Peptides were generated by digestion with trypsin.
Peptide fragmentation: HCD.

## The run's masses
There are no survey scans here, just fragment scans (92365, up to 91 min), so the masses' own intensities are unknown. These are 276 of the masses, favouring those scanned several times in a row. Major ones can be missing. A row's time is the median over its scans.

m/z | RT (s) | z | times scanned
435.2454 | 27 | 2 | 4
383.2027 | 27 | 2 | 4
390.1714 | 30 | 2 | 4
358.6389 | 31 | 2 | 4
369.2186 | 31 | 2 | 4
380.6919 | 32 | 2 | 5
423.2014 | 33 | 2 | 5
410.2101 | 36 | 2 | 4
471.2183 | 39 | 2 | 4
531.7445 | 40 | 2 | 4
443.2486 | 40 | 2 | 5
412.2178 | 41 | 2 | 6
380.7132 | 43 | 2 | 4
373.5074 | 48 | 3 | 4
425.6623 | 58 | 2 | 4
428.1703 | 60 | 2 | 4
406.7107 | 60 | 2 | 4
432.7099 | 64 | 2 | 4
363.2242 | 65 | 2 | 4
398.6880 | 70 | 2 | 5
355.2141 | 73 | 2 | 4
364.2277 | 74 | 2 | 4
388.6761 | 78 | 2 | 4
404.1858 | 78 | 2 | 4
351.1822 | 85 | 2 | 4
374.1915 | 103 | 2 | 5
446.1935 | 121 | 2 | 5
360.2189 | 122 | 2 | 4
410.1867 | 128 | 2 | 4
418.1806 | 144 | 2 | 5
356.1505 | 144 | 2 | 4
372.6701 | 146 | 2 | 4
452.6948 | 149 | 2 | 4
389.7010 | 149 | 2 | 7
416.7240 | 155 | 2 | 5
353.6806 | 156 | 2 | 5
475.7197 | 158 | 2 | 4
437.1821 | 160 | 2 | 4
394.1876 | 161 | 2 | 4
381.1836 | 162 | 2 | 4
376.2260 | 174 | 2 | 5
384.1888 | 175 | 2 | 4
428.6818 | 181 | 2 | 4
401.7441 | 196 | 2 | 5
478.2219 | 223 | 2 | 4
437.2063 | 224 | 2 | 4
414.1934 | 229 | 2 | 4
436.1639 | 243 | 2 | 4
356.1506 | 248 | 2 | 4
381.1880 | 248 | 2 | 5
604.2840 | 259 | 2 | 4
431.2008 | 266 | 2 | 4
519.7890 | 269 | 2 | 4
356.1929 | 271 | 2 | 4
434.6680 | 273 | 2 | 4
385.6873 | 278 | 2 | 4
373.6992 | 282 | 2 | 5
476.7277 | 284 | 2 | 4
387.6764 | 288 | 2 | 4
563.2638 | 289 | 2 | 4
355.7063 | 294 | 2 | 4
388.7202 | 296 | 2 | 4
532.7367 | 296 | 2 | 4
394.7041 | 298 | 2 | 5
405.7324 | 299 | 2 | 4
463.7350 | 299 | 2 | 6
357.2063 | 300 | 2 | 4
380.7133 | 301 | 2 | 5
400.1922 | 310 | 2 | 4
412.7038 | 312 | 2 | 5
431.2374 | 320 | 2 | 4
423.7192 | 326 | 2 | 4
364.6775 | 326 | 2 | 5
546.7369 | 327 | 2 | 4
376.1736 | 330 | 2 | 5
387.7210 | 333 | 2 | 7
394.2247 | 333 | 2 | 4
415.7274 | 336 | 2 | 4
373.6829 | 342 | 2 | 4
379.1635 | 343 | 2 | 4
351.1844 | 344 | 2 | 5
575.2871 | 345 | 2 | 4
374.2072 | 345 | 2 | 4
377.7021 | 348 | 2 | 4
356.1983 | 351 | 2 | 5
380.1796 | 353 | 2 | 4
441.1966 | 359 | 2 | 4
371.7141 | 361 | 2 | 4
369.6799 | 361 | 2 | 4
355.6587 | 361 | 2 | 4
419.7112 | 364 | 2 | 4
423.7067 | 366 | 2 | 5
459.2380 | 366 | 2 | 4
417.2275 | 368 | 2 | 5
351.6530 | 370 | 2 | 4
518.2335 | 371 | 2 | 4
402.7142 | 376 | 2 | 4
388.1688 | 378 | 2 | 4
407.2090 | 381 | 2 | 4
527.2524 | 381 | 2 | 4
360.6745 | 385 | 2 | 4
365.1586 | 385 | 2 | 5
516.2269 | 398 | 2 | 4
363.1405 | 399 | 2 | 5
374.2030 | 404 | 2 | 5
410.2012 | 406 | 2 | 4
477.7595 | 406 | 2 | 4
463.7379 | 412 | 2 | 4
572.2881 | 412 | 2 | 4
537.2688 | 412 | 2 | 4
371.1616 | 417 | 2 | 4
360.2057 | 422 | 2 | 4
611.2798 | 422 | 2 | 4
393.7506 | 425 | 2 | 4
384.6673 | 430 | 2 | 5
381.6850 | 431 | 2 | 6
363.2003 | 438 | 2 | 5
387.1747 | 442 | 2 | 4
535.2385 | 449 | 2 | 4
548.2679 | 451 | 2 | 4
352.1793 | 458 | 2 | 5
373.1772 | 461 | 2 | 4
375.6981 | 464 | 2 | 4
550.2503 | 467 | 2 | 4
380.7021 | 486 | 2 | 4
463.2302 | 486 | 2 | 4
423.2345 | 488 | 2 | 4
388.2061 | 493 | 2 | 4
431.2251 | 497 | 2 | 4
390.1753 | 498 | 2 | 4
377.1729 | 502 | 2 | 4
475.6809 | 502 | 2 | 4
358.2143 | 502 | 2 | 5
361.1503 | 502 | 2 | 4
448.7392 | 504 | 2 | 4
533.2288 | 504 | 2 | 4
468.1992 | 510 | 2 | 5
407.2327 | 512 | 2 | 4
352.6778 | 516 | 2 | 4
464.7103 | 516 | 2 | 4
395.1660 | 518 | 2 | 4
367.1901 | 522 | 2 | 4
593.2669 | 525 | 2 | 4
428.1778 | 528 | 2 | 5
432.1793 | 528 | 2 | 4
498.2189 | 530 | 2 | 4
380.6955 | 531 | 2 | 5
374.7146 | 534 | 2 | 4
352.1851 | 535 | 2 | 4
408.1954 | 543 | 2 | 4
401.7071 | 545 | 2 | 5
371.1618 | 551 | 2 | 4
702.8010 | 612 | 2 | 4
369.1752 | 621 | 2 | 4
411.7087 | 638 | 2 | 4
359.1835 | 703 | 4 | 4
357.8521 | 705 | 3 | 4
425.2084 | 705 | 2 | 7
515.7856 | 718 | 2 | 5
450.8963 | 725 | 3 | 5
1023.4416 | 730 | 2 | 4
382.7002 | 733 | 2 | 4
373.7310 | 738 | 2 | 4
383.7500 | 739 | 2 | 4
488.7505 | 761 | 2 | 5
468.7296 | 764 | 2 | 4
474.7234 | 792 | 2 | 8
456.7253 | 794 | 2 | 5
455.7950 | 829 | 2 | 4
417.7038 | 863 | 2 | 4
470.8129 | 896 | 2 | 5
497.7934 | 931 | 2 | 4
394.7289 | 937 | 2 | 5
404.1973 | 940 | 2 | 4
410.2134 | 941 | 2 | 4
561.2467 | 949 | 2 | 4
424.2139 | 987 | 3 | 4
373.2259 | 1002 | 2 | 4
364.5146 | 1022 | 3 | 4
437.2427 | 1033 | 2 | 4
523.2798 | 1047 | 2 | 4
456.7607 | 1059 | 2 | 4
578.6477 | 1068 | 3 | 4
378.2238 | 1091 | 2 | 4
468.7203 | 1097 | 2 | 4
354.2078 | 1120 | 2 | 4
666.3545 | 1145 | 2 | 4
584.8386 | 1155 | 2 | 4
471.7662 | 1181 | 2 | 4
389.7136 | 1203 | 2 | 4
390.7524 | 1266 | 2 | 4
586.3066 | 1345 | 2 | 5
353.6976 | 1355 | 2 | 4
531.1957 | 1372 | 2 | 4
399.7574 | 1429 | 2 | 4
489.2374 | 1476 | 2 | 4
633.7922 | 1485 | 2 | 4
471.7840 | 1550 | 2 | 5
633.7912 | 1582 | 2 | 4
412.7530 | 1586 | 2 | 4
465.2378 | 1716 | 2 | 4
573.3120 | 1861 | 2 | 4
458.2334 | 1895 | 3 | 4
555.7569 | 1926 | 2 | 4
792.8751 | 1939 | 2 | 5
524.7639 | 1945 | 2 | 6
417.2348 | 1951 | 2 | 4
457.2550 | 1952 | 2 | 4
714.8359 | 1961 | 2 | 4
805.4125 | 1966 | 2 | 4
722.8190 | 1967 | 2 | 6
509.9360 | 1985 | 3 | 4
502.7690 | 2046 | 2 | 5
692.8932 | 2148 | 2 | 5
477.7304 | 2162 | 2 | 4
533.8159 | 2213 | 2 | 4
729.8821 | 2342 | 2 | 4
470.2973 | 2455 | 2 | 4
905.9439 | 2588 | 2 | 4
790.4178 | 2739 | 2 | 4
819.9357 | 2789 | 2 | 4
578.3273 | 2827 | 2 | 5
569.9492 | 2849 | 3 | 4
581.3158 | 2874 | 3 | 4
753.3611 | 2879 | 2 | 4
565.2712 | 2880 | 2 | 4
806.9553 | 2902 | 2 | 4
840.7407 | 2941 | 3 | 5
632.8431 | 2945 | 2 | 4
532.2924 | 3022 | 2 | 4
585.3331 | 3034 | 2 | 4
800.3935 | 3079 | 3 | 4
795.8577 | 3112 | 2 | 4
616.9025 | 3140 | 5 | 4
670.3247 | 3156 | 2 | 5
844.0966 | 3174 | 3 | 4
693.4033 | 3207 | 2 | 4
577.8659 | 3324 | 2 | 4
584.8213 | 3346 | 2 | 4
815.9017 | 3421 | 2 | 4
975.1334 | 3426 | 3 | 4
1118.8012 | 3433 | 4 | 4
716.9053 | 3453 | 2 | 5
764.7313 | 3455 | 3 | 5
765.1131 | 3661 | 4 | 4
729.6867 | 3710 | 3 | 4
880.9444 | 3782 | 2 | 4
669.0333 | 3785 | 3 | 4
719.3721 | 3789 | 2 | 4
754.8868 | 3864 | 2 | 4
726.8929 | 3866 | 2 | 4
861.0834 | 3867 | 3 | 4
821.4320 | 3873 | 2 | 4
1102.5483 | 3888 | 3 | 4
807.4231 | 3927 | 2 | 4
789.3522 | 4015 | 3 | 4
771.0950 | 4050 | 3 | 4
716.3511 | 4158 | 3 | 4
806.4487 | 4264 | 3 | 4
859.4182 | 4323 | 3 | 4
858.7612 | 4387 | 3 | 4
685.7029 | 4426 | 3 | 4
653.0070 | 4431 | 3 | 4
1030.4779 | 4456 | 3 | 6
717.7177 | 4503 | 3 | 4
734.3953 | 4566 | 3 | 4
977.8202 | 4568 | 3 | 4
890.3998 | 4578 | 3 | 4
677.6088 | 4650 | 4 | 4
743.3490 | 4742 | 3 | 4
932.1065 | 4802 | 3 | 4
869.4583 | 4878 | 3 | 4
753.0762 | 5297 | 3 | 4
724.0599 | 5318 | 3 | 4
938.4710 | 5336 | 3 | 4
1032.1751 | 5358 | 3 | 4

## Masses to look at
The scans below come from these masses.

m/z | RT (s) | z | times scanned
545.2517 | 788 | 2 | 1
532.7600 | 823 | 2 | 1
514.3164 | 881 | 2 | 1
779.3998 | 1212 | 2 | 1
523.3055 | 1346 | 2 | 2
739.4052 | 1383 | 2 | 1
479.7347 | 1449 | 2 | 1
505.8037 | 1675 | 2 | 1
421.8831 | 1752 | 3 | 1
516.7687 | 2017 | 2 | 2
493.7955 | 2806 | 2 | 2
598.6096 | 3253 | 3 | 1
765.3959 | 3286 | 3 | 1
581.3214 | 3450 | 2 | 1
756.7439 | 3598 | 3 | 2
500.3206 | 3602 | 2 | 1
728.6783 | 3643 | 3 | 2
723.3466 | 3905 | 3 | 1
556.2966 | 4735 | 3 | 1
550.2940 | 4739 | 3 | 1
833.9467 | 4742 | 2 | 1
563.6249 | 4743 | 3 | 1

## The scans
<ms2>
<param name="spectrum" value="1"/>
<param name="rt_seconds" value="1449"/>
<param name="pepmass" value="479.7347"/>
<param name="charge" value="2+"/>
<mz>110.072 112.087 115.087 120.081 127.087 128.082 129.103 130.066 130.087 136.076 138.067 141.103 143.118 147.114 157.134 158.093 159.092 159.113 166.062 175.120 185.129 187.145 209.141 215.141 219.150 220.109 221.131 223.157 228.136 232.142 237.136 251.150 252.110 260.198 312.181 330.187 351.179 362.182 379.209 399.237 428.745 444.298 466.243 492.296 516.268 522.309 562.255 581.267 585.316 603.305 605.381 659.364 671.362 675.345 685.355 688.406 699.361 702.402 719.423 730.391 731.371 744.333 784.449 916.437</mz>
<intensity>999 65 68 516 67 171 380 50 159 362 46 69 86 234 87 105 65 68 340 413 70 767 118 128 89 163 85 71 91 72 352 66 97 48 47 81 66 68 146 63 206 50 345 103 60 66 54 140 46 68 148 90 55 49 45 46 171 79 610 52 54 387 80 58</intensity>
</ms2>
Shortlist:
1) TLYDYGAR (likely)
Annotation: [(187.145, "a2"), (175.120, "y1"), (744.333, "y6"), (136.076, "Imm-Y"), (466.243, "y4"), (581.267, "y5"), (215.141, "b2"), (158.093, "y1-NH3"), (112.087, "Imm-R-NH3")]

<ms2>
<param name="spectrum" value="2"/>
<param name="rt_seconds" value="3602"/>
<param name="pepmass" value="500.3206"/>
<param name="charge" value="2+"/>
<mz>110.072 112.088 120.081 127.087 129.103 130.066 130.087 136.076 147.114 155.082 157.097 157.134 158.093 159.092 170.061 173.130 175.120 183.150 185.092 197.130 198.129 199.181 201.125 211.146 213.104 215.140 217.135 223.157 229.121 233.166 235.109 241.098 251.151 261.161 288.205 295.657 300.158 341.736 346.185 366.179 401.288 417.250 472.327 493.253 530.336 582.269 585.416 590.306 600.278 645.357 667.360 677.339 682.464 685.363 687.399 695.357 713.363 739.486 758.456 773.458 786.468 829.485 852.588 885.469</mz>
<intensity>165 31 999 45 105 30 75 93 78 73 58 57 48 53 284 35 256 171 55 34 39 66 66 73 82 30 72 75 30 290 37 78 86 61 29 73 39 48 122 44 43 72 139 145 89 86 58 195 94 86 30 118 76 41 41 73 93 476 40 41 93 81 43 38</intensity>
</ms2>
Shortlist:
1) FLGPIAILR (near certain)
Annotation: [(120.081, "Imm-F"), (739.486, "y7"), (233.166, "a2"), (175.120, "y1"), (472.327, "y4"), (682.464, "y6"), (261.161, "b2"), (585.416, "y5"), (341.736, "y6 2+"), (158.093, "y1-NH3"), (401.288, "y3"), (112.088, "Imm-R-NH3"), (288.205, "y2")]

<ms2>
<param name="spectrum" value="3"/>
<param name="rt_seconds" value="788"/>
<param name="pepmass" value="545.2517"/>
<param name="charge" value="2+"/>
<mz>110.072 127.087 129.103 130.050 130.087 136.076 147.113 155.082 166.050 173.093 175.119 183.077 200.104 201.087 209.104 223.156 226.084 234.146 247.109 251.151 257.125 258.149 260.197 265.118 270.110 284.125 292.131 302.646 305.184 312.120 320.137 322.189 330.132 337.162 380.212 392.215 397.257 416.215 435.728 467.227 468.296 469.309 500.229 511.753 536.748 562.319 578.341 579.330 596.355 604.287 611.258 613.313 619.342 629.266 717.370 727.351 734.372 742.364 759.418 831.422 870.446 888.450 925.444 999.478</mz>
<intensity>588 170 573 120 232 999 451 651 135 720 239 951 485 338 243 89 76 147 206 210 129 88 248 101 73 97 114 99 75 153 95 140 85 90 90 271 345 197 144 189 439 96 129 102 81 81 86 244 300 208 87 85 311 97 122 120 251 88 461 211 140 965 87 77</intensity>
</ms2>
Shortlist:
1) ENELHYER (near certain)
Annotation: [(136.076, "Imm-Y"), (110.072, "Imm-H"), (175.119, "y1"), (604.287, "y4"), (467.227, "y3"), (717.370, "y5"), (302.646, "y4 2+"), (226.084, "b2-H2O")]

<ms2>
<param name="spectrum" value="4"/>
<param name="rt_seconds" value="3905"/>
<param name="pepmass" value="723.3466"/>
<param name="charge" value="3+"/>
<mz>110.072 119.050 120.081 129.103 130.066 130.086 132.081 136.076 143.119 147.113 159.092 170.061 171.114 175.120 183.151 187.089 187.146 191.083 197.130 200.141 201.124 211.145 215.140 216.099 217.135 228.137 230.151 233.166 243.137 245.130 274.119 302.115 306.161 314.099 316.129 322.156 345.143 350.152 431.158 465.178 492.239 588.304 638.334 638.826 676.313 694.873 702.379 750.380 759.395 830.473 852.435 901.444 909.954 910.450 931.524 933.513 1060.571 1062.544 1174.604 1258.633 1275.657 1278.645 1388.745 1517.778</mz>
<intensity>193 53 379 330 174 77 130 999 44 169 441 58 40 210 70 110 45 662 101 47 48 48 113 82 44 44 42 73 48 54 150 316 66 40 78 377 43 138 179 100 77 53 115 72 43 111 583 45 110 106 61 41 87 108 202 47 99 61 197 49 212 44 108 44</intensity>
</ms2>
Shortlist:
1) YWDWELTNETKPIWMR (near certain)
Annotation: [(136.076, "Imm-Y"), (702.379, "y5"), (159.092, "Imm-W"), (322.156, "a2"), (302.115, "internal-WD"), (1275.657, "y10"), (175.120, "y1"), (931.524, "y7"), (1174.604, "y9"), (431.158, "internal-DWE"), (274.119, "internal-WD-CO"), (350.152, "b2"), (638.334, "y10 2+"), (215.140, "internal-LT"), (694.873, "y11 2+"), (759.395, "y12 2+"), (910.450, "y14 2+ 13C"), (1388.745, "y11"), (830.473, "y6"), (197.130, "internal-LT-H2O"), (465.178, "b3"), (1060.571, "y8"), (909.954, "y14 2+"), (216.099, "internal-TN"), (316.129, "internal-WE"), (492.239, "y3"), (183.151, "internal-PI-CO"), (306.161, "y2"), (852.435, "y13 2+"), (588.304, "y4-NH3"), (1258.633, "y10-NH3"), (211.145, "internal-PI"), (243.137, "internal-EL"), (187.146, "internal-LT-CO"), (1517.778, "y12"), (345.143, "internal-TNE"), (230.151, "internal-TK"), (901.444, "y14-NH3 2+")]

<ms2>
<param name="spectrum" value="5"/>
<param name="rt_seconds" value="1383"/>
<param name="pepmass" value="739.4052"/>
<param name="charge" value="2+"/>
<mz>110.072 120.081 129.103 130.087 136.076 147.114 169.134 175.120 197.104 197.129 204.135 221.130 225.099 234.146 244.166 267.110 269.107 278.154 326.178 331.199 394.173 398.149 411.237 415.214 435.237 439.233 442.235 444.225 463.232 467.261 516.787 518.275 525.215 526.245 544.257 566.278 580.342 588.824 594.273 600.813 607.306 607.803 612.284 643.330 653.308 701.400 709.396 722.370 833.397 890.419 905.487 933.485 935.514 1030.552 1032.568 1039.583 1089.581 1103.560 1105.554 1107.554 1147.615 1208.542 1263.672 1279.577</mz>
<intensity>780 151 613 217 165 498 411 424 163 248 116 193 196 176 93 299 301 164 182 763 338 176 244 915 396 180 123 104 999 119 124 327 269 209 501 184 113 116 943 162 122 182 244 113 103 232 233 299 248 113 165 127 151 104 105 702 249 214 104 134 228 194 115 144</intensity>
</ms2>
Shortlist:
1) ITSHPLQQLEPSK (near certain)
Annotation: [(110.072, "Imm-H"), (331.199, "y3"), (1039.583, "y9"), (129.103, "y1-H2O"), (147.114, "y1"), (435.237, "internal-SHPL"), (518.275, "b5-H2O"), (197.129, "b2-H2O"), (411.237, "a4"), (1147.615, "b10"), (130.087, "y1-NH3"), (439.233, "b4"), (234.146, "y2"), (905.487, "b8"), (442.235, "y4-H2O"), (467.261, "internal-PLQQ"), (588.824, "y10 2+"), (1263.672, "y11")]

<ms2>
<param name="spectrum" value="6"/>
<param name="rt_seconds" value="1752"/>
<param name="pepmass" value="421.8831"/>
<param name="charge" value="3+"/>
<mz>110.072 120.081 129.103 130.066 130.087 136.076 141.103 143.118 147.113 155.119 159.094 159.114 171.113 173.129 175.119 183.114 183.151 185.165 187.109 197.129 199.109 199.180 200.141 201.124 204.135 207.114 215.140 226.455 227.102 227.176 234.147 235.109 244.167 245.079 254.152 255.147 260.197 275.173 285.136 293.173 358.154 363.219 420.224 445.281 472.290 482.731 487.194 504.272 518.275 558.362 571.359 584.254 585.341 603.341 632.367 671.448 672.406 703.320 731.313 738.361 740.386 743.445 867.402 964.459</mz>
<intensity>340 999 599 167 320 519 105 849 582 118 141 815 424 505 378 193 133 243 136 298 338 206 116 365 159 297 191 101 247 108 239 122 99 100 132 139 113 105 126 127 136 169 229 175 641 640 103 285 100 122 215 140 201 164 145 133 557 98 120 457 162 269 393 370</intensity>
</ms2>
Shortlist:
1) ISVPEGYHFSK (near certain)
Annotation: [(120.081, "Imm-F"), (482.731, "y8 2+"), (129.103, "y1-H2O"), (147.113, "y1"), (136.076, "Imm-Y"), (173.129, "a2"), (738.361, "y6"), (867.402, "y7"), (964.459, "y8"), (201.124, "b2"), (110.072, "Imm-H"), (130.087, "y1-NH3"), (234.147, "y2"), (183.114, "b2-H2O"), (358.154, "internal-GYH"), (731.313, "internal-PEGYHF"), (487.194, "internal-EGYH"), (518.275, "y4")]

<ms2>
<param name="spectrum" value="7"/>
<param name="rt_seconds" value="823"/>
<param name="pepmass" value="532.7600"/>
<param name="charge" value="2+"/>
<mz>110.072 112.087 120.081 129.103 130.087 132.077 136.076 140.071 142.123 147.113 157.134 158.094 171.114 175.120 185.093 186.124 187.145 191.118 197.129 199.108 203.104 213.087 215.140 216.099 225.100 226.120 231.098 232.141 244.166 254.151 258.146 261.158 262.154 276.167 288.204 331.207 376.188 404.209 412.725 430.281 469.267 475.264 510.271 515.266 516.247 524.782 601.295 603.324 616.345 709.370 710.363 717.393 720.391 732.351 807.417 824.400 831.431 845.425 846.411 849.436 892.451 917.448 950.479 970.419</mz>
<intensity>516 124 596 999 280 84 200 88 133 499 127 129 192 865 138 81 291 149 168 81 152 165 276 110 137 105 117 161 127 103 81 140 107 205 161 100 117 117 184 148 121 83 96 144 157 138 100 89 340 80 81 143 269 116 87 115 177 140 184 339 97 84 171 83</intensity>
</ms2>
Shortlist:
1) FADQQVNSR (near certain)
Annotation: [(175.120, "y1"), (120.081, "Imm-F"), (846.411, "y7"), (191.118, "a2"), (158.094, "y1-NH3"), (112.087, "Imm-R-NH3"), (262.154, "y2"), (603.324, "y5"), (917.448, "y8"), (475.264, "y4")]

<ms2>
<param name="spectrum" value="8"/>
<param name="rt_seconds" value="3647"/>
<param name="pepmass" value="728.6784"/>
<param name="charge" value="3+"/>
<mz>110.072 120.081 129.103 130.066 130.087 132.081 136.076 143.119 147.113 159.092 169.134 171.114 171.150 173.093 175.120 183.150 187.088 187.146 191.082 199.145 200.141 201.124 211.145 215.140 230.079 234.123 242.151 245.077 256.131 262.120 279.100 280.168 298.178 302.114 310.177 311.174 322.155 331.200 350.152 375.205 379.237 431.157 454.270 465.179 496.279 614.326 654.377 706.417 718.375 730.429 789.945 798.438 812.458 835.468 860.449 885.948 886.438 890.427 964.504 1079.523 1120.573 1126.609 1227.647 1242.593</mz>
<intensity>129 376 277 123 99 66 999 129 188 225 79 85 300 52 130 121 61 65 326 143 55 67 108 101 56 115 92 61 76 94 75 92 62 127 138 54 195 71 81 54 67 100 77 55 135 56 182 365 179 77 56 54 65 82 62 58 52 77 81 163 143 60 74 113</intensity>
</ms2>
Relative to scan 4, this peptide measures about 16.00 Da heavier. The peaks in common include that scan's b2, b3 and y1. Moved by the same mass: that scan's y2 to 322.155, y5 to 718.375.
Shortlist:
1) YWDWELTNETKPIWM[+15.9949]R (very likely)
Annotation: [(136.076, "Imm-Y"), (159.092, "Imm-W"), (322.155, "y2"), (654.377, "y5-CH4SO"), (718.375, "y5"), (175.120, "y1"), (431.157, "internal-DWE"), (350.152, "b2"), (1227.647, "y10-CH4SO"), (1126.609, "y9-CH4SO"), (465.179, "b3")]

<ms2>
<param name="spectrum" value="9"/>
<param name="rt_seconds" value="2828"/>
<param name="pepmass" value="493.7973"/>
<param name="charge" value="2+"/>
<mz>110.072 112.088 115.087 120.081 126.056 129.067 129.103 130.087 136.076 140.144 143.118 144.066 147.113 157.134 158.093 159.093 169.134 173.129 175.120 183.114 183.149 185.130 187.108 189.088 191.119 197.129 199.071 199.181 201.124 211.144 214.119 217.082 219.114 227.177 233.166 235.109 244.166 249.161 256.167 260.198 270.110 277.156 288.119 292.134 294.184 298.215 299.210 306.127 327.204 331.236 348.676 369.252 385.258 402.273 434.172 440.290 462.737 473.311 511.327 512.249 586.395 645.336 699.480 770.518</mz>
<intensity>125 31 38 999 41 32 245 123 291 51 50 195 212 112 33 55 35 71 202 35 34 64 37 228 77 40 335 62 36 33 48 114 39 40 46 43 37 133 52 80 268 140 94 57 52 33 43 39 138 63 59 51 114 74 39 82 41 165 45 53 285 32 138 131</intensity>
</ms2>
Shortlist:
1) DTAIIAAALK (near certain)
Annotation: [(199.071, "b2-H2O"), (586.395, "y6"), (270.110, "b3-H2O"), (129.103, "y1-H2O"), (189.088, "a2"), (147.113, "y1"), (473.311, "y5"), (699.480, "y7"), (327.204, "internal-IAAA"), (770.518, "y8"), (130.087, "y1-NH3"), (217.082, "b2"), (288.119, "b3"), (260.198, "y2"), (402.273, "y4"), (331.236, "y3"), (256.167, "internal-IAA"), (369.252, "internal-AIIA"), (214.119, "internal-AAA"), (298.215, "internal-AII")]

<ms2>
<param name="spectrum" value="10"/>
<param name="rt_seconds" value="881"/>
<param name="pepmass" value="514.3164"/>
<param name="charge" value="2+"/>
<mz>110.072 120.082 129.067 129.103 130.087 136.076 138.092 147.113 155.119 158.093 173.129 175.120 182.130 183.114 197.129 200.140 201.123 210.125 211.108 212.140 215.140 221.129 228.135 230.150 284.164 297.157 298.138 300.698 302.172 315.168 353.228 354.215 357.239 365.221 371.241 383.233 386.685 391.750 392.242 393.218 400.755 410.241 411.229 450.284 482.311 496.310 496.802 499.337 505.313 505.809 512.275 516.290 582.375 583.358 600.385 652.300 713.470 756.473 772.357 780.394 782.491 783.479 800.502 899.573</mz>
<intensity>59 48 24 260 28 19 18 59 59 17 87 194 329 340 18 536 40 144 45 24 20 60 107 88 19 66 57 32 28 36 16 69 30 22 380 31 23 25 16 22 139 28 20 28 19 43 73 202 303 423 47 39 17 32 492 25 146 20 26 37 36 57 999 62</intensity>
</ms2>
Shortlist:
1) QVSLTKPVR (near certain)
Annotation: [(800.502, "y7"), (200.140, "a2"), (600.385, "y5"), (505.809, "parent-NH3 2+"), (371.241, "y3"), (183.114, "internal-SL-H2O"), (505.313, "parent-H2O 2+"), (499.337, "y4"), (175.120, "y1"), (713.470, "y6"), (210.125, "b2-H2O"), (400.755, "y7 2+"), (228.135, "b2"), (230.150, "internal-TK"), (173.129, "internal-SL-CO"), (354.215, "y3-NH3"), (297.157, "b3-H2O"), (899.573, "y8"), (298.138, "b3-NH3"), (783.479, "y7-NH3"), (512.275, "b5-NH3"), (211.108, "b2-NH3"), (201.123, "internal-SL"), (315.168, "b3"), (782.491, "y7-H2O"), (583.358, "y5-NH3"), (300.698, "y5 2+"), (357.239, "y6 2+"), (302.172, "internal-SLT"), (410.241, "b4-H2O"), (450.284, "y8 2+"), (391.750, "y7-H2O 2+"), (212.140, "internal-TK-H2O"), (411.229, "b4-NH3"), (215.140, "internal-LT"), (284.164, "internal-SLT-H2O"), (482.311, "y4-NH3"), (197.129, "internal-PV"), (158.093, "y1-NH3"), (582.375, "y5-H2O"), (392.242, "y7-NH3 2+"), (353.228, "y3-H2O")]

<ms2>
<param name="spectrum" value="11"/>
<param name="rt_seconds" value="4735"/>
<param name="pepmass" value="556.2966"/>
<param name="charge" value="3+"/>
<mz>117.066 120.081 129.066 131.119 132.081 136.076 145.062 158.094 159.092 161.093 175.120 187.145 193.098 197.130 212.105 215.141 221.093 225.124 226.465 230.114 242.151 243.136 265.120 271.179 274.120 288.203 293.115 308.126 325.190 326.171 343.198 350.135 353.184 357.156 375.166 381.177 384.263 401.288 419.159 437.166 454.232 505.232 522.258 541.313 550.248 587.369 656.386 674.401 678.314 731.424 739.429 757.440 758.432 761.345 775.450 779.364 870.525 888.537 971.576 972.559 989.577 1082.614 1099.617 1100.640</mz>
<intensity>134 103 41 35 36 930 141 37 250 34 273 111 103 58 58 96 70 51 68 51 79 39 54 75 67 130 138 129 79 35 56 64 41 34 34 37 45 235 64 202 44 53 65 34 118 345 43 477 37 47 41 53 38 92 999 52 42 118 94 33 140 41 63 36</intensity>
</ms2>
Shortlist:
1) SGYELQTLTSWLLR (near certain)
Annotation: [(775.450, "y6"), (136.076, "Imm-Y"), (674.401, "y5"), (587.369, "y4"), (175.120, "y1"), (159.092, "Imm-W"), (401.288, "y3"), (437.166, "b4"), (145.062, "b2"), (989.577, "y8"), (293.115, "internal-YE"), (117.066, "a2"), (288.203, "y2"), (308.126, "b3"), (550.248, "b5"), (888.537, "y7"), (187.145, "internal-TL-CO"), (193.098, "internal-GY-CO"), (215.141, "internal-TL"), (971.576, "y8-H2O"), (761.345, "b7-H2O"), (242.151, "internal-LQ"), (325.190, "internal-LQT-H2O"), (271.179, "y2-NH3"), (221.093, "internal-GY"), (274.120, "internal-SW"), (522.258, "a5"), (419.159, "b4-H2O"), (350.135, "internal-GYE"), (1099.617, "y9-H2O"), (197.130, "internal-TL-H2O"), (212.105, "internal-QT-H2O"), (343.198, "internal-LQT"), (265.120, "internal-YE-CO"), (757.440, "y6-H2O"), (779.364, "b7"), (230.114, "internal-QT"), (225.124, "internal-EL-H2O"), (384.263, "y3-NH3"), (656.386, "y5-H2O"), (870.525, "y7-H2O"), (243.136, "internal-EL"), (758.432, "y6-NH3"), (158.094, "y1-NH3"), (678.314, "b6"), (375.166, "internal-TSW"), (357.156, "internal-TSW-H2O"), (972.559, "y8-NH3")]

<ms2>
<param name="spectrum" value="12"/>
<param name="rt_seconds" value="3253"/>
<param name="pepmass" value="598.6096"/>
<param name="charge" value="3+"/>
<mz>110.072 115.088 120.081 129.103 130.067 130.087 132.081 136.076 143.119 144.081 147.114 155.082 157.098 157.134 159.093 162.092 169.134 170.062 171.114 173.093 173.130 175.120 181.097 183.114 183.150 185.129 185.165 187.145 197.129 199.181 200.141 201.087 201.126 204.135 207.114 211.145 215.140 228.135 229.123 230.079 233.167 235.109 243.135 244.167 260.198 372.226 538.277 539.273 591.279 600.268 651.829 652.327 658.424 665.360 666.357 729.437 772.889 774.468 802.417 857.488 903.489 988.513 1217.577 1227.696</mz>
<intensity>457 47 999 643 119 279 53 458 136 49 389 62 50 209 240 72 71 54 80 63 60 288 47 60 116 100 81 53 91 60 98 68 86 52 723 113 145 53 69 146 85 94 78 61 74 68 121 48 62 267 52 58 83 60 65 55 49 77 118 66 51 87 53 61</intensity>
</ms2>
Shortlist:
1) SFDNLDNWHEEFLK (near certain)
Annotation: [(120.081, "Imm-F"), (207.114, "a2"), (129.103, "y1-H2O"), (110.072, "Imm-H"), (147.114, "y1"), (130.087, "y1-NH3"), (600.268, "y9-H2O 2+"), (159.093, "Imm-W"), (230.079, "internal-DN"), (802.417, "y6"), (200.141, "internal-NL-CO"), (235.109, "b2"), (988.513, "y7"), (260.198, "y2"), (665.360, "y5"), (1217.577, "y9"), (228.135, "internal-NL"), (204.135, "y3 2+")]

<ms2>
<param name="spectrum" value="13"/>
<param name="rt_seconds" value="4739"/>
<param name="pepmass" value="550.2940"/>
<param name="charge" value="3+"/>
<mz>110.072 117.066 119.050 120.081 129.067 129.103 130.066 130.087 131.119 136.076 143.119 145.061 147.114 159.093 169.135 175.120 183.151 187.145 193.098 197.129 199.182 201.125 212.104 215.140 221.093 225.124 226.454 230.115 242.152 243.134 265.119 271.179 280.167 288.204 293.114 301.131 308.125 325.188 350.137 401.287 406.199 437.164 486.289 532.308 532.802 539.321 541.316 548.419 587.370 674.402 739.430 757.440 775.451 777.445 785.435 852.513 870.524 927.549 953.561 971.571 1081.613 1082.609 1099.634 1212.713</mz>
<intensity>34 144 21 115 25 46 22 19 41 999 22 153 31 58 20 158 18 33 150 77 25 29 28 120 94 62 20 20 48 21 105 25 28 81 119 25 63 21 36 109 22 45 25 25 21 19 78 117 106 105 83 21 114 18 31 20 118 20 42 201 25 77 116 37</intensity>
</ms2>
Relative to scan 11, the neutral mass is about 18.01 Da lighter. Shared peaks include scan 11's b2, b3, b4, y1, y2, y3, y4 and y5. Moved by the same mass: that scan's y6 to 757.440, y7 to 870.524, y8 to 971.571.
Shortlist:
1) SGYELQTLT[-18.0106]SWLLR (likely)
2) SGYELQT[-18.0106]LTSWLLR (long shot)
Positional isomers that this scan does not fully resolve.
Annotation (best match): [(136.076, "Imm-Y"), (971.571, "y8"), (175.120, "y1"), (145.061, "b2"), (193.098, "internal-GY-CO"), (117.066, "a2"), (215.140, "internal-TL"), (293.114, "internal-YE"), (870.524, "y7"), (1099.634, "y9"), (401.287, "y3"), (587.370, "y4"), (674.402, "y5"), (265.119, "internal-YE-CO"), (221.093, "internal-GY"), (739.430, "y6-H2O"), (288.204, "y2"), (541.316, "y9-H2O 2+"), (197.129, "internal-LT[-18.0106]"), (1082.609, "y9-NH3"), (308.125, "b3"), (225.124, "internal-EL-H2O"), (159.093, "Imm-W"), (242.152, "internal-LQ"), (437.164, "b4"), (953.561, "y8-H2O"), (1212.713, "y10"), (350.137, "internal-GYE"), (187.145, "internal-TL-CO"), (212.104, "internal-QT-H2O"), (486.289, "y8 2+"), (1081.613, "y9-H2O"), (271.179, "y2-NH3"), (406.199, "internal-YEL"), (243.134, "internal-EL"), (757.440, "y6"), (230.115, "internal-QT"), (169.135, "internal-LT[-18.0106]-CO"), (852.513, "y7-H2O")]

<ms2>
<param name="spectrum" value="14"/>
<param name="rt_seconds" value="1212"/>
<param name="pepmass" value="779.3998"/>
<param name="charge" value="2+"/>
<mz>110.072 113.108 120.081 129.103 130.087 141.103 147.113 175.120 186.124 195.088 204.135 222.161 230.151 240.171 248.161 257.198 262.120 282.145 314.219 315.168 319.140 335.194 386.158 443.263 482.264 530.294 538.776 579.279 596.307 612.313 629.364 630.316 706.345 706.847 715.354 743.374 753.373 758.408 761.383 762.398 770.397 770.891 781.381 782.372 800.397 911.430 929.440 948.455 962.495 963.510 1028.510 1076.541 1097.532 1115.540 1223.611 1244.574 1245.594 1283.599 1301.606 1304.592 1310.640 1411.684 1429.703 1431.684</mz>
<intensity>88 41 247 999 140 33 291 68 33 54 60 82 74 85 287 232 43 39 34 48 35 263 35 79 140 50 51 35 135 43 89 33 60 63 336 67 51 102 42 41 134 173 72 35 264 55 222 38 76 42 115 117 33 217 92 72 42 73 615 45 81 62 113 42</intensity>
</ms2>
Shortlist:
1) KKGESVEGFNFSTK (near certain)
Annotation: [(129.103, "y1-H2O"), (1301.606, "y12"), (715.354, "y13 2+"), (147.113, "y1"), (248.161, "y2"), (800.397, "y7"), (335.194, "y3"), (120.081, "Imm-F"), (257.198, "b2"), (929.440, "y8"), (1115.540, "y10"), (770.891, "parent-NH3 2+"), (130.087, "y1-NH3"), (482.264, "y4"), (596.307, "y5"), (770.397, "parent-H2O 2+"), (1076.541, "b10"), (1028.510, "y9"), (1429.703, "y13"), (758.408, "b7"), (1223.611, "b11"), (629.364, "b6"), (240.171, "b2-NH3"), (1310.640, "b12"), (443.263, "b4"), (962.495, "b9"), (230.151, "y2-H2O"), (1283.599, "y12-H2O"), (1244.574, "y11"), (743.374, "y6"), (706.847, "y13-NH3 2+"), (1411.684, "b13"), (706.345, "b13 2+"), (911.430, "y8-H2O"), (538.776, "b10 2+"), (530.294, "b5"), (315.168, "internal-KGE"), (262.120, "internal-FN"), (612.313, "b11 2+"), (319.140, "internal-GFN"), (579.279, "y5-NH3"), (314.219, "b3"), (1097.532, "y10-H2O"), (186.124, "internal-KG")]

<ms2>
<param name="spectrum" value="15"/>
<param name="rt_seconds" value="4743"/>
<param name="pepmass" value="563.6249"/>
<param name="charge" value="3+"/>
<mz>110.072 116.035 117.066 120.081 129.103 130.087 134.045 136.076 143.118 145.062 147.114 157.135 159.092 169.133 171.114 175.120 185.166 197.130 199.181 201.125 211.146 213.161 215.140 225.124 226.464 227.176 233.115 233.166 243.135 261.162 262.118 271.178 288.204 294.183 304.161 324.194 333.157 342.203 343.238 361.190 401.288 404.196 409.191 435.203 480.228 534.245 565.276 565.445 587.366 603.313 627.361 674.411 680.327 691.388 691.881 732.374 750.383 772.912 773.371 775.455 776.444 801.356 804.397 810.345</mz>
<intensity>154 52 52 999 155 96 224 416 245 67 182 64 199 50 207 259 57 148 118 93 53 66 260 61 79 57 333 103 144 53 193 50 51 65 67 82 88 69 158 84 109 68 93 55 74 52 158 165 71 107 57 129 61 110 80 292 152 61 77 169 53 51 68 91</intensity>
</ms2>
Against scan 11, the neutral mass is about 21.98 Da heavier. The peaks in common include scan 11's b2, y1, y2, y3, y4, y5 and y6. Shifted by that mass: scan 11's b7 to 801.356.
Shortlist:
1) SGYELQTLTSWLLR, carrying a sodium ion in place of a proton (+21.982 Da) at an undetermined site (very likely)
Annotation: [(136.076, "Imm-Y"), (175.120, "y1"), (159.092, "Imm-W"), (775.455, "y6"), (674.411, "y5"), (691.388, "y11 2+"), (401.288, "y3"), (587.366, "y4"), (145.062, "b2"), (294.183, "y4 2+"), (772.912, "y12 2+"), (117.066, "a2"), (288.204, "y2"), (801.356, "b7"), (271.178, "y2-NH3")]

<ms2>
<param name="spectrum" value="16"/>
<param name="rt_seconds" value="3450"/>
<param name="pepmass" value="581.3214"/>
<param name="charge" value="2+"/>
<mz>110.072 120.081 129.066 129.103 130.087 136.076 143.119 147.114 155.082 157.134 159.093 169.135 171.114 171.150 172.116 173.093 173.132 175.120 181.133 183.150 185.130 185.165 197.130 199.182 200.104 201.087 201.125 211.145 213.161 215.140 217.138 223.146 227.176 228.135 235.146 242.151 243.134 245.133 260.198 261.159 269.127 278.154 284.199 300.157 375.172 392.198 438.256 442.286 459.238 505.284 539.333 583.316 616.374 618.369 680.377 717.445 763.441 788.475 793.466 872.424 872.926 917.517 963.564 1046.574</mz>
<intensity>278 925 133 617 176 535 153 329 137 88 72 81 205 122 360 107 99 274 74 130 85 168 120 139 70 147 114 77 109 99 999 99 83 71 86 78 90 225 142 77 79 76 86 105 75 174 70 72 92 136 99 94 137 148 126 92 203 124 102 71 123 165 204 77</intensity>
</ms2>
Shortlist:
1) MLEAVLLNMK (near certain)
Annotation: [(217.138, "a2"), (129.103, "y1-H2O"), (147.114, "y1"), (245.133, "b2"), (130.087, "y1-NH3"), (392.198, "y3"), (917.517, "y8"), (618.369, "y5"), (505.284, "y4"), (788.475, "y7"), (300.157, "internal-EAV"), (717.445, "y6"), (284.199, "internal-AVL"), (278.154, "y2"), (375.172, "y3-NH3")]

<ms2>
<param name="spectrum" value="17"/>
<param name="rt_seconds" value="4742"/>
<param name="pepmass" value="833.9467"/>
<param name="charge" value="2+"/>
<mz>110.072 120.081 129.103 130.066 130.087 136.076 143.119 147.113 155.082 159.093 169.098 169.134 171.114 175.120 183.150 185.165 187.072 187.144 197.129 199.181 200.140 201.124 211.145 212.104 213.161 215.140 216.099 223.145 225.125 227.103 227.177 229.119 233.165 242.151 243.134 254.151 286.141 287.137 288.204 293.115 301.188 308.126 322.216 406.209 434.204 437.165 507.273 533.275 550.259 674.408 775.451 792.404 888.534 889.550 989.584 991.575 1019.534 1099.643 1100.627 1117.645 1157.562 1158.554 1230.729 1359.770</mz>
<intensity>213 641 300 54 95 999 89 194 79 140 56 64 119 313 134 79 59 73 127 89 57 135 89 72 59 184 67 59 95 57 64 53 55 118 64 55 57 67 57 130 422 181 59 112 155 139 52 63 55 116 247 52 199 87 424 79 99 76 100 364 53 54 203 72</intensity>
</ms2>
Same neutral mass as scan 11, in a different charge state and at about the same time. Recurring here: scan 11's b4, b5, y1, y2, y5, y6, y7 and y8.
Shortlist:
1) SGYELQTLTSWLLR (near certain)
Annotation: [(136.076, "Imm-Y"), (989.584, "y8"), (1117.645, "y9"), (175.120, "y1"), (775.451, "y6"), (1230.729, "y10"), (888.534, "y7"), (215.140, "internal-TL"), (308.126, "b3"), (159.093, "Imm-W"), (437.165, "b4"), (293.115, "internal-YE"), (197.129, "internal-TL-H2O"), (242.151, "internal-LQ"), (674.408, "y5"), (1100.627, "y9-NH3"), (225.125, "internal-EL-H2O"), (199.181, "internal-LL-CO"), (187.144, "internal-TL-CO"), (1359.770, "y11"), (227.177, "internal-LL"), (243.134, "internal-EL"), (288.204, "y2"), (550.259, "b5")]

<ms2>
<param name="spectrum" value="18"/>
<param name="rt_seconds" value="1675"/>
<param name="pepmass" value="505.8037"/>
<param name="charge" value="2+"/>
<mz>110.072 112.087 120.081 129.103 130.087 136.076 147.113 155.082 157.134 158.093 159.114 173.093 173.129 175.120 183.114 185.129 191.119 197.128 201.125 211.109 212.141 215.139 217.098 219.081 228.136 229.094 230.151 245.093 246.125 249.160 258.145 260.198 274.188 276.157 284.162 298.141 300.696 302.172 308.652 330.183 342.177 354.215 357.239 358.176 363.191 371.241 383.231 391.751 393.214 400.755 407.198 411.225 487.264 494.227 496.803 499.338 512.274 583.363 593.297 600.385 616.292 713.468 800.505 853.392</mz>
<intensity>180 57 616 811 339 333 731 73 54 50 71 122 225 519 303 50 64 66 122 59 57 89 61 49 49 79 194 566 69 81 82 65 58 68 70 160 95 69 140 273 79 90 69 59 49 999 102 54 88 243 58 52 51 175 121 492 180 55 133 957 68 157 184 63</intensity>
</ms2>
Compared with scan 10, this peptide measures about 17.03 Da lighter. Recurring here: scan 10's y3, y4, y5, y5 2+, y6, y6 2+, y7 and y7 2+. Moved by the same mass: scan 10's b2 to 211.109, b3 to 298.141.
Shortlist:
1) [-17.0265]-QVSLTKPVR (near certain)
Annotation: [(371.241, "y3"), (600.385, "y5"), (175.120, "y1"), (499.338, "y4"), (183.114, "a2"), (400.755, "y7 2+"), (173.129, "internal-SL-CO"), (230.151, "internal-TK"), (800.505, "y7"), (512.274, "b5"), (298.141, "b3"), (713.468, "y6"), (201.125, "internal-SL"), (496.803, "parent-H2O 2+"), (383.231, "a4"), (300.696, "y5 2+"), (354.215, "y3-NH3"), (215.139, "internal-LT"), (393.214, "b4-H2O"), (284.162, "internal-SLT-H2O"), (302.172, "internal-SLT"), (357.239, "y6 2+"), (197.128, "internal-PV"), (211.109, "b2"), (274.188, "y2"), (112.087, "Imm-R-NH3"), (212.141, "internal-TK-H2O"), (583.363, "y5-NH3"), (391.751, "y7-H2O 2+"), (411.225, "b4"), (158.093, "y1-NH3")]

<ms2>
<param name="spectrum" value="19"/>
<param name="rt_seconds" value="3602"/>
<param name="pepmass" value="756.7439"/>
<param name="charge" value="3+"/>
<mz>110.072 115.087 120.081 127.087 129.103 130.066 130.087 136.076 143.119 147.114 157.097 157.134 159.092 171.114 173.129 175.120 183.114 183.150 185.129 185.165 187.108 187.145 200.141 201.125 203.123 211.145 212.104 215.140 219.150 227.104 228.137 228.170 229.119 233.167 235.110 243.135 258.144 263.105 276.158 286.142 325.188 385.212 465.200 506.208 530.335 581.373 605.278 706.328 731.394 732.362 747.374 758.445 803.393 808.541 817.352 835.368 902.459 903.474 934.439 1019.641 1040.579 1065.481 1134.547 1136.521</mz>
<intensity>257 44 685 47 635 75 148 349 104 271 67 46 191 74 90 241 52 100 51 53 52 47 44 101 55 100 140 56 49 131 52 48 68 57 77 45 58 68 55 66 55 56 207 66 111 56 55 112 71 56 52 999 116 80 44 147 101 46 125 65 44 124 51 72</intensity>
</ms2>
Shortlist:
1) VKPLLTGVPNLAMVETVDDEK (near certain)
Annotation: [(129.103, "y1-H2O"), (147.114, "y1"), (130.087, "y1-NH3"), (835.368, "y7"), (934.439, "y8"), (1065.481, "y9"), (706.328, "y6"), (211.145, "b2-NH3"), (808.541, "b8"), (130.066, "y2-NH3 2+"), (1136.521, "y10"), (506.208, "y4"), (1019.641, "b10"), (258.144, "y2-H2O"), (276.158, "y2"), (605.278, "y5"), (325.188, "internal-PNL"), (228.170, "b2"), (817.352, "y7-H2O")]

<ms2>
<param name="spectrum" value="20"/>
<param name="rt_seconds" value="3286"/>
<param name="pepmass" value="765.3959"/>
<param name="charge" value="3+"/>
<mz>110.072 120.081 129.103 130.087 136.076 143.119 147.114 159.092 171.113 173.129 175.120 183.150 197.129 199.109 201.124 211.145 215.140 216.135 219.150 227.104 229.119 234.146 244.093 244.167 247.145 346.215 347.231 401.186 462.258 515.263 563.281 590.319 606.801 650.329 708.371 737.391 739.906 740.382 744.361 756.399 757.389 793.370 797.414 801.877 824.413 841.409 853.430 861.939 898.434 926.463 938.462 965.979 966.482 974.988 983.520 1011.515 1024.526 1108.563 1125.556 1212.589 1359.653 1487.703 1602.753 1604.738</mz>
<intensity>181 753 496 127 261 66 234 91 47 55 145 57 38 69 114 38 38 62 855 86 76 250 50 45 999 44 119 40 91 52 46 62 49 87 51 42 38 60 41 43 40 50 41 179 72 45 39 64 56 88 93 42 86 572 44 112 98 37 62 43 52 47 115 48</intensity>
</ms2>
Shortlist:
1) VFVPEEDRLTGINSFQDISK (near certain)
Annotation: [(247.145, "b2"), (219.150, "a2"), (120.081, "Imm-F"), (974.988, "y17 2+"), (129.103, "y1-H2O"), (234.146, "y2"), (147.114, "y1"), (130.087, "y1-NH3"), (347.231, "y3"), (201.124, "internal-IS"), (1024.526, "y18 2+"), (938.462, "y8"), (462.258, "y4"), (926.463, "y16 2+"), (650.329, "y17 3+"), (227.104, "internal-PE"), (966.482, "y17-NH3 2+"), (229.119, "internal-DI"), (824.413, "y7"), (199.109, "internal-PE-CO"), (143.119, "internal-GI-CO"), (861.939, "y15 2+"), (590.319, "y5"), (216.135, "y2-H2O"), (173.129, "internal-IS-CO"), (244.093, "internal-QD"), (171.113, "internal-GI"), (346.215, "b3"), (737.391, "y6"), (797.414, "y14 2+"), (853.430, "y15-NH3 2+"), (739.906, "y13 2+"), (197.129, "internal-VP"), (215.140, "internal-LT"), (1108.563, "y10")]

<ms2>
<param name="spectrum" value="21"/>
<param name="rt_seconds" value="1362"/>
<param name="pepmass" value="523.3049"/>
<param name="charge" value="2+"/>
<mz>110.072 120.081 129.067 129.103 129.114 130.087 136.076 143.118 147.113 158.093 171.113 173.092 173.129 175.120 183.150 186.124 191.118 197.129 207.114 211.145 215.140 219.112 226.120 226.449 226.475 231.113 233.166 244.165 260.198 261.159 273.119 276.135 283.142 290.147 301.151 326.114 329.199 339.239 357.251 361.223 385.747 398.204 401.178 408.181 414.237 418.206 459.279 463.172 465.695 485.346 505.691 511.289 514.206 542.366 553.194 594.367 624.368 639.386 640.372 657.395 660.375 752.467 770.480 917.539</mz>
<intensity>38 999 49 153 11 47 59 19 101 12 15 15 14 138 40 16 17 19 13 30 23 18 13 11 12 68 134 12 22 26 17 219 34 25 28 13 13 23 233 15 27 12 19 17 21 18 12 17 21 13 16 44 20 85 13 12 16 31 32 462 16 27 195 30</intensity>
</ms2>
Shortlist:
1) GAFLN[+0.9840]GKPIK (near certain)
Annotation: [(120.081, "Imm-F"), (657.395, "y6"), (357.251, "y3"), (276.135, "b3"), (770.480, "y7"), (129.103, "y1-H2O"), (233.166, "internal-FL-CO"), (147.113, "y1"), (542.366, "y5"), (129.067, "b2"), (130.087, "y1-NH3"), (183.150, "internal-PI-CO"), (640.372, "y6-NH3"), (917.539, "y8"), (211.145, "internal-PI"), (301.151, "internal-N[+0.9840]GK"), (385.747, "y7 2+"), (261.159, "internal-FL"), (339.239, "y3-H2O"), (260.198, "y2"), (414.237, "internal-LN[+0.9840]GK"), (219.112, "internal-AF"), (191.118, "internal-AF-CO"), (186.124, "internal-GK"), (485.346, "y4"), (329.199, "y6 2+"), (398.204, "internal-N[+0.9840]GKP"), (459.279, "y8 2+")]

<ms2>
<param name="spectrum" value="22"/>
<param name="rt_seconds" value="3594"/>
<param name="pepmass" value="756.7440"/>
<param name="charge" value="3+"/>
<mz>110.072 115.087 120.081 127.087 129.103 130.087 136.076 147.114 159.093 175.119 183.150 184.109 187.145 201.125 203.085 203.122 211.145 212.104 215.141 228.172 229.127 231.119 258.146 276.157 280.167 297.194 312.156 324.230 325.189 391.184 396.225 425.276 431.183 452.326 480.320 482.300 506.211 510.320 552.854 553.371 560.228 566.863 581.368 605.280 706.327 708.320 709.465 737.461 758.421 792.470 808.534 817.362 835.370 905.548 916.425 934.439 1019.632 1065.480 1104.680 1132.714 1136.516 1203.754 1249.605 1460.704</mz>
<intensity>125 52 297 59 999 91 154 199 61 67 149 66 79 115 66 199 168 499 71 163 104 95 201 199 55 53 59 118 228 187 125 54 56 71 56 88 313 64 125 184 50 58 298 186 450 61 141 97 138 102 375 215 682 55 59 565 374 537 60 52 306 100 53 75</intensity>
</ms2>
The same precursor as scan 19 and at about the same time. The peaks in common include scan 19's y2, y4, y5, y6, y7, y8, y9 and y10.
Shortlist:
1) VKPLLTGVPNLAMVETVDDEK (near certain)
Annotation: [(129.103, "y1-H2O"), (835.370, "y7"), (934.439, "y8"), (1065.480, "y9"), (212.104, "internal-PN"), (706.327, "y6"), (808.534, "b8"), (1019.632, "b10"), (506.211, "y4"), (1136.516, "y10"), (581.368, "internal-PLLTGV"), (325.189, "internal-PNL"), (817.362, "y7-H2O"), (258.146, "y2-H2O"), (276.157, "y2"), (147.114, "y1"), (203.122, "internal-MV-CO"), (391.184, "y3"), (605.280, "y5"), (211.145, "b2-NH3"), (228.172, "b2"), (709.465, "b7"), (396.225, "internal-PNLA"), (324.230, "internal-PLL"), (201.125, "internal-TV"), (1203.754, "b12"), (231.119, "internal-MV"), (130.087, "y1-NH3"), (482.300, "internal-PLLTG"), (187.145, "internal-LT-CO"), (1460.704, "y13"), (452.326, "internal-KPLL"), (215.141, "internal-LT"), (184.109, "internal-PN-CO"), (203.085, "internal-AM"), (510.320, "b10 2+"), (916.425, "y8-H2O"), (566.863, "b11 2+"), (431.183, "internal-TVDD"), (425.276, "internal-PLLT"), (1249.605, "y11"), (1132.714, "b11")]

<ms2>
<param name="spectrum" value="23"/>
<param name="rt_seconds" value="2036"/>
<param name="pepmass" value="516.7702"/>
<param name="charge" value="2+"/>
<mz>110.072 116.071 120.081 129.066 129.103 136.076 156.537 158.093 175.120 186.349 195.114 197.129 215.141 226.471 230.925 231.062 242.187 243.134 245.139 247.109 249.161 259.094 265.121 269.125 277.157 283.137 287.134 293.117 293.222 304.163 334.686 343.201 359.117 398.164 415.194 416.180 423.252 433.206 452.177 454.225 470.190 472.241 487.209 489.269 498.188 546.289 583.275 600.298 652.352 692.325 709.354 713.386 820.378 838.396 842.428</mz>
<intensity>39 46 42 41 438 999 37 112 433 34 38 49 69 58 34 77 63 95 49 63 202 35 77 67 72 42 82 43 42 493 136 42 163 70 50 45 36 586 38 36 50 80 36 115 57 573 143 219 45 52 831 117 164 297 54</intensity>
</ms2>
Shortlist: none found

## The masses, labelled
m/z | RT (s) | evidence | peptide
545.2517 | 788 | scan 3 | ENELHYER
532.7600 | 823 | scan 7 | FADQQVNSR
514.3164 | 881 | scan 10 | QVSLTKPVR
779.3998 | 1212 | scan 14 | KKGESVEGFNFSTK
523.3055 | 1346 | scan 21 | GAFLN[+0.9840]GKPIK
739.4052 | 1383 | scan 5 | ITSHPLQQLEPSK
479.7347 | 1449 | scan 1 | TLYDYGAR (uncertain)
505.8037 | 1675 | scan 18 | [-17.0265]-QVSLTKPVR
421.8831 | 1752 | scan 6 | ISVPEGYHFSK
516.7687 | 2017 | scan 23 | unlabelled
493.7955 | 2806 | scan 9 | DTAIIAAALK
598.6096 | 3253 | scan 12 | SFDNLDNWHEEFLK
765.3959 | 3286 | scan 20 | VFVPEEDRLTGINSFQDISK
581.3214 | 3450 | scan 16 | MLEAVLLNMK
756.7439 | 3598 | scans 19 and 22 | VKPLLTGVPNLAMVETVDDEK
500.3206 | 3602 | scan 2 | FLGPIAILR
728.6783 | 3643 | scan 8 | YWDWELTNETKPIWM[+15.9949]R
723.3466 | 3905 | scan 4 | YWDWELTNETKPIWMR
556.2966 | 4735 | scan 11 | SGYELQTLTSWLLR
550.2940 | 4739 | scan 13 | SGYELQTLT[-18.0106]SWLLR (site uncertain)
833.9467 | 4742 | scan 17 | SGYELQTLTSWLLR
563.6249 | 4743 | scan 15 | SGYELQTLTSWLLR + a sodium ion in place of a proton (+21.982 Da) (site open)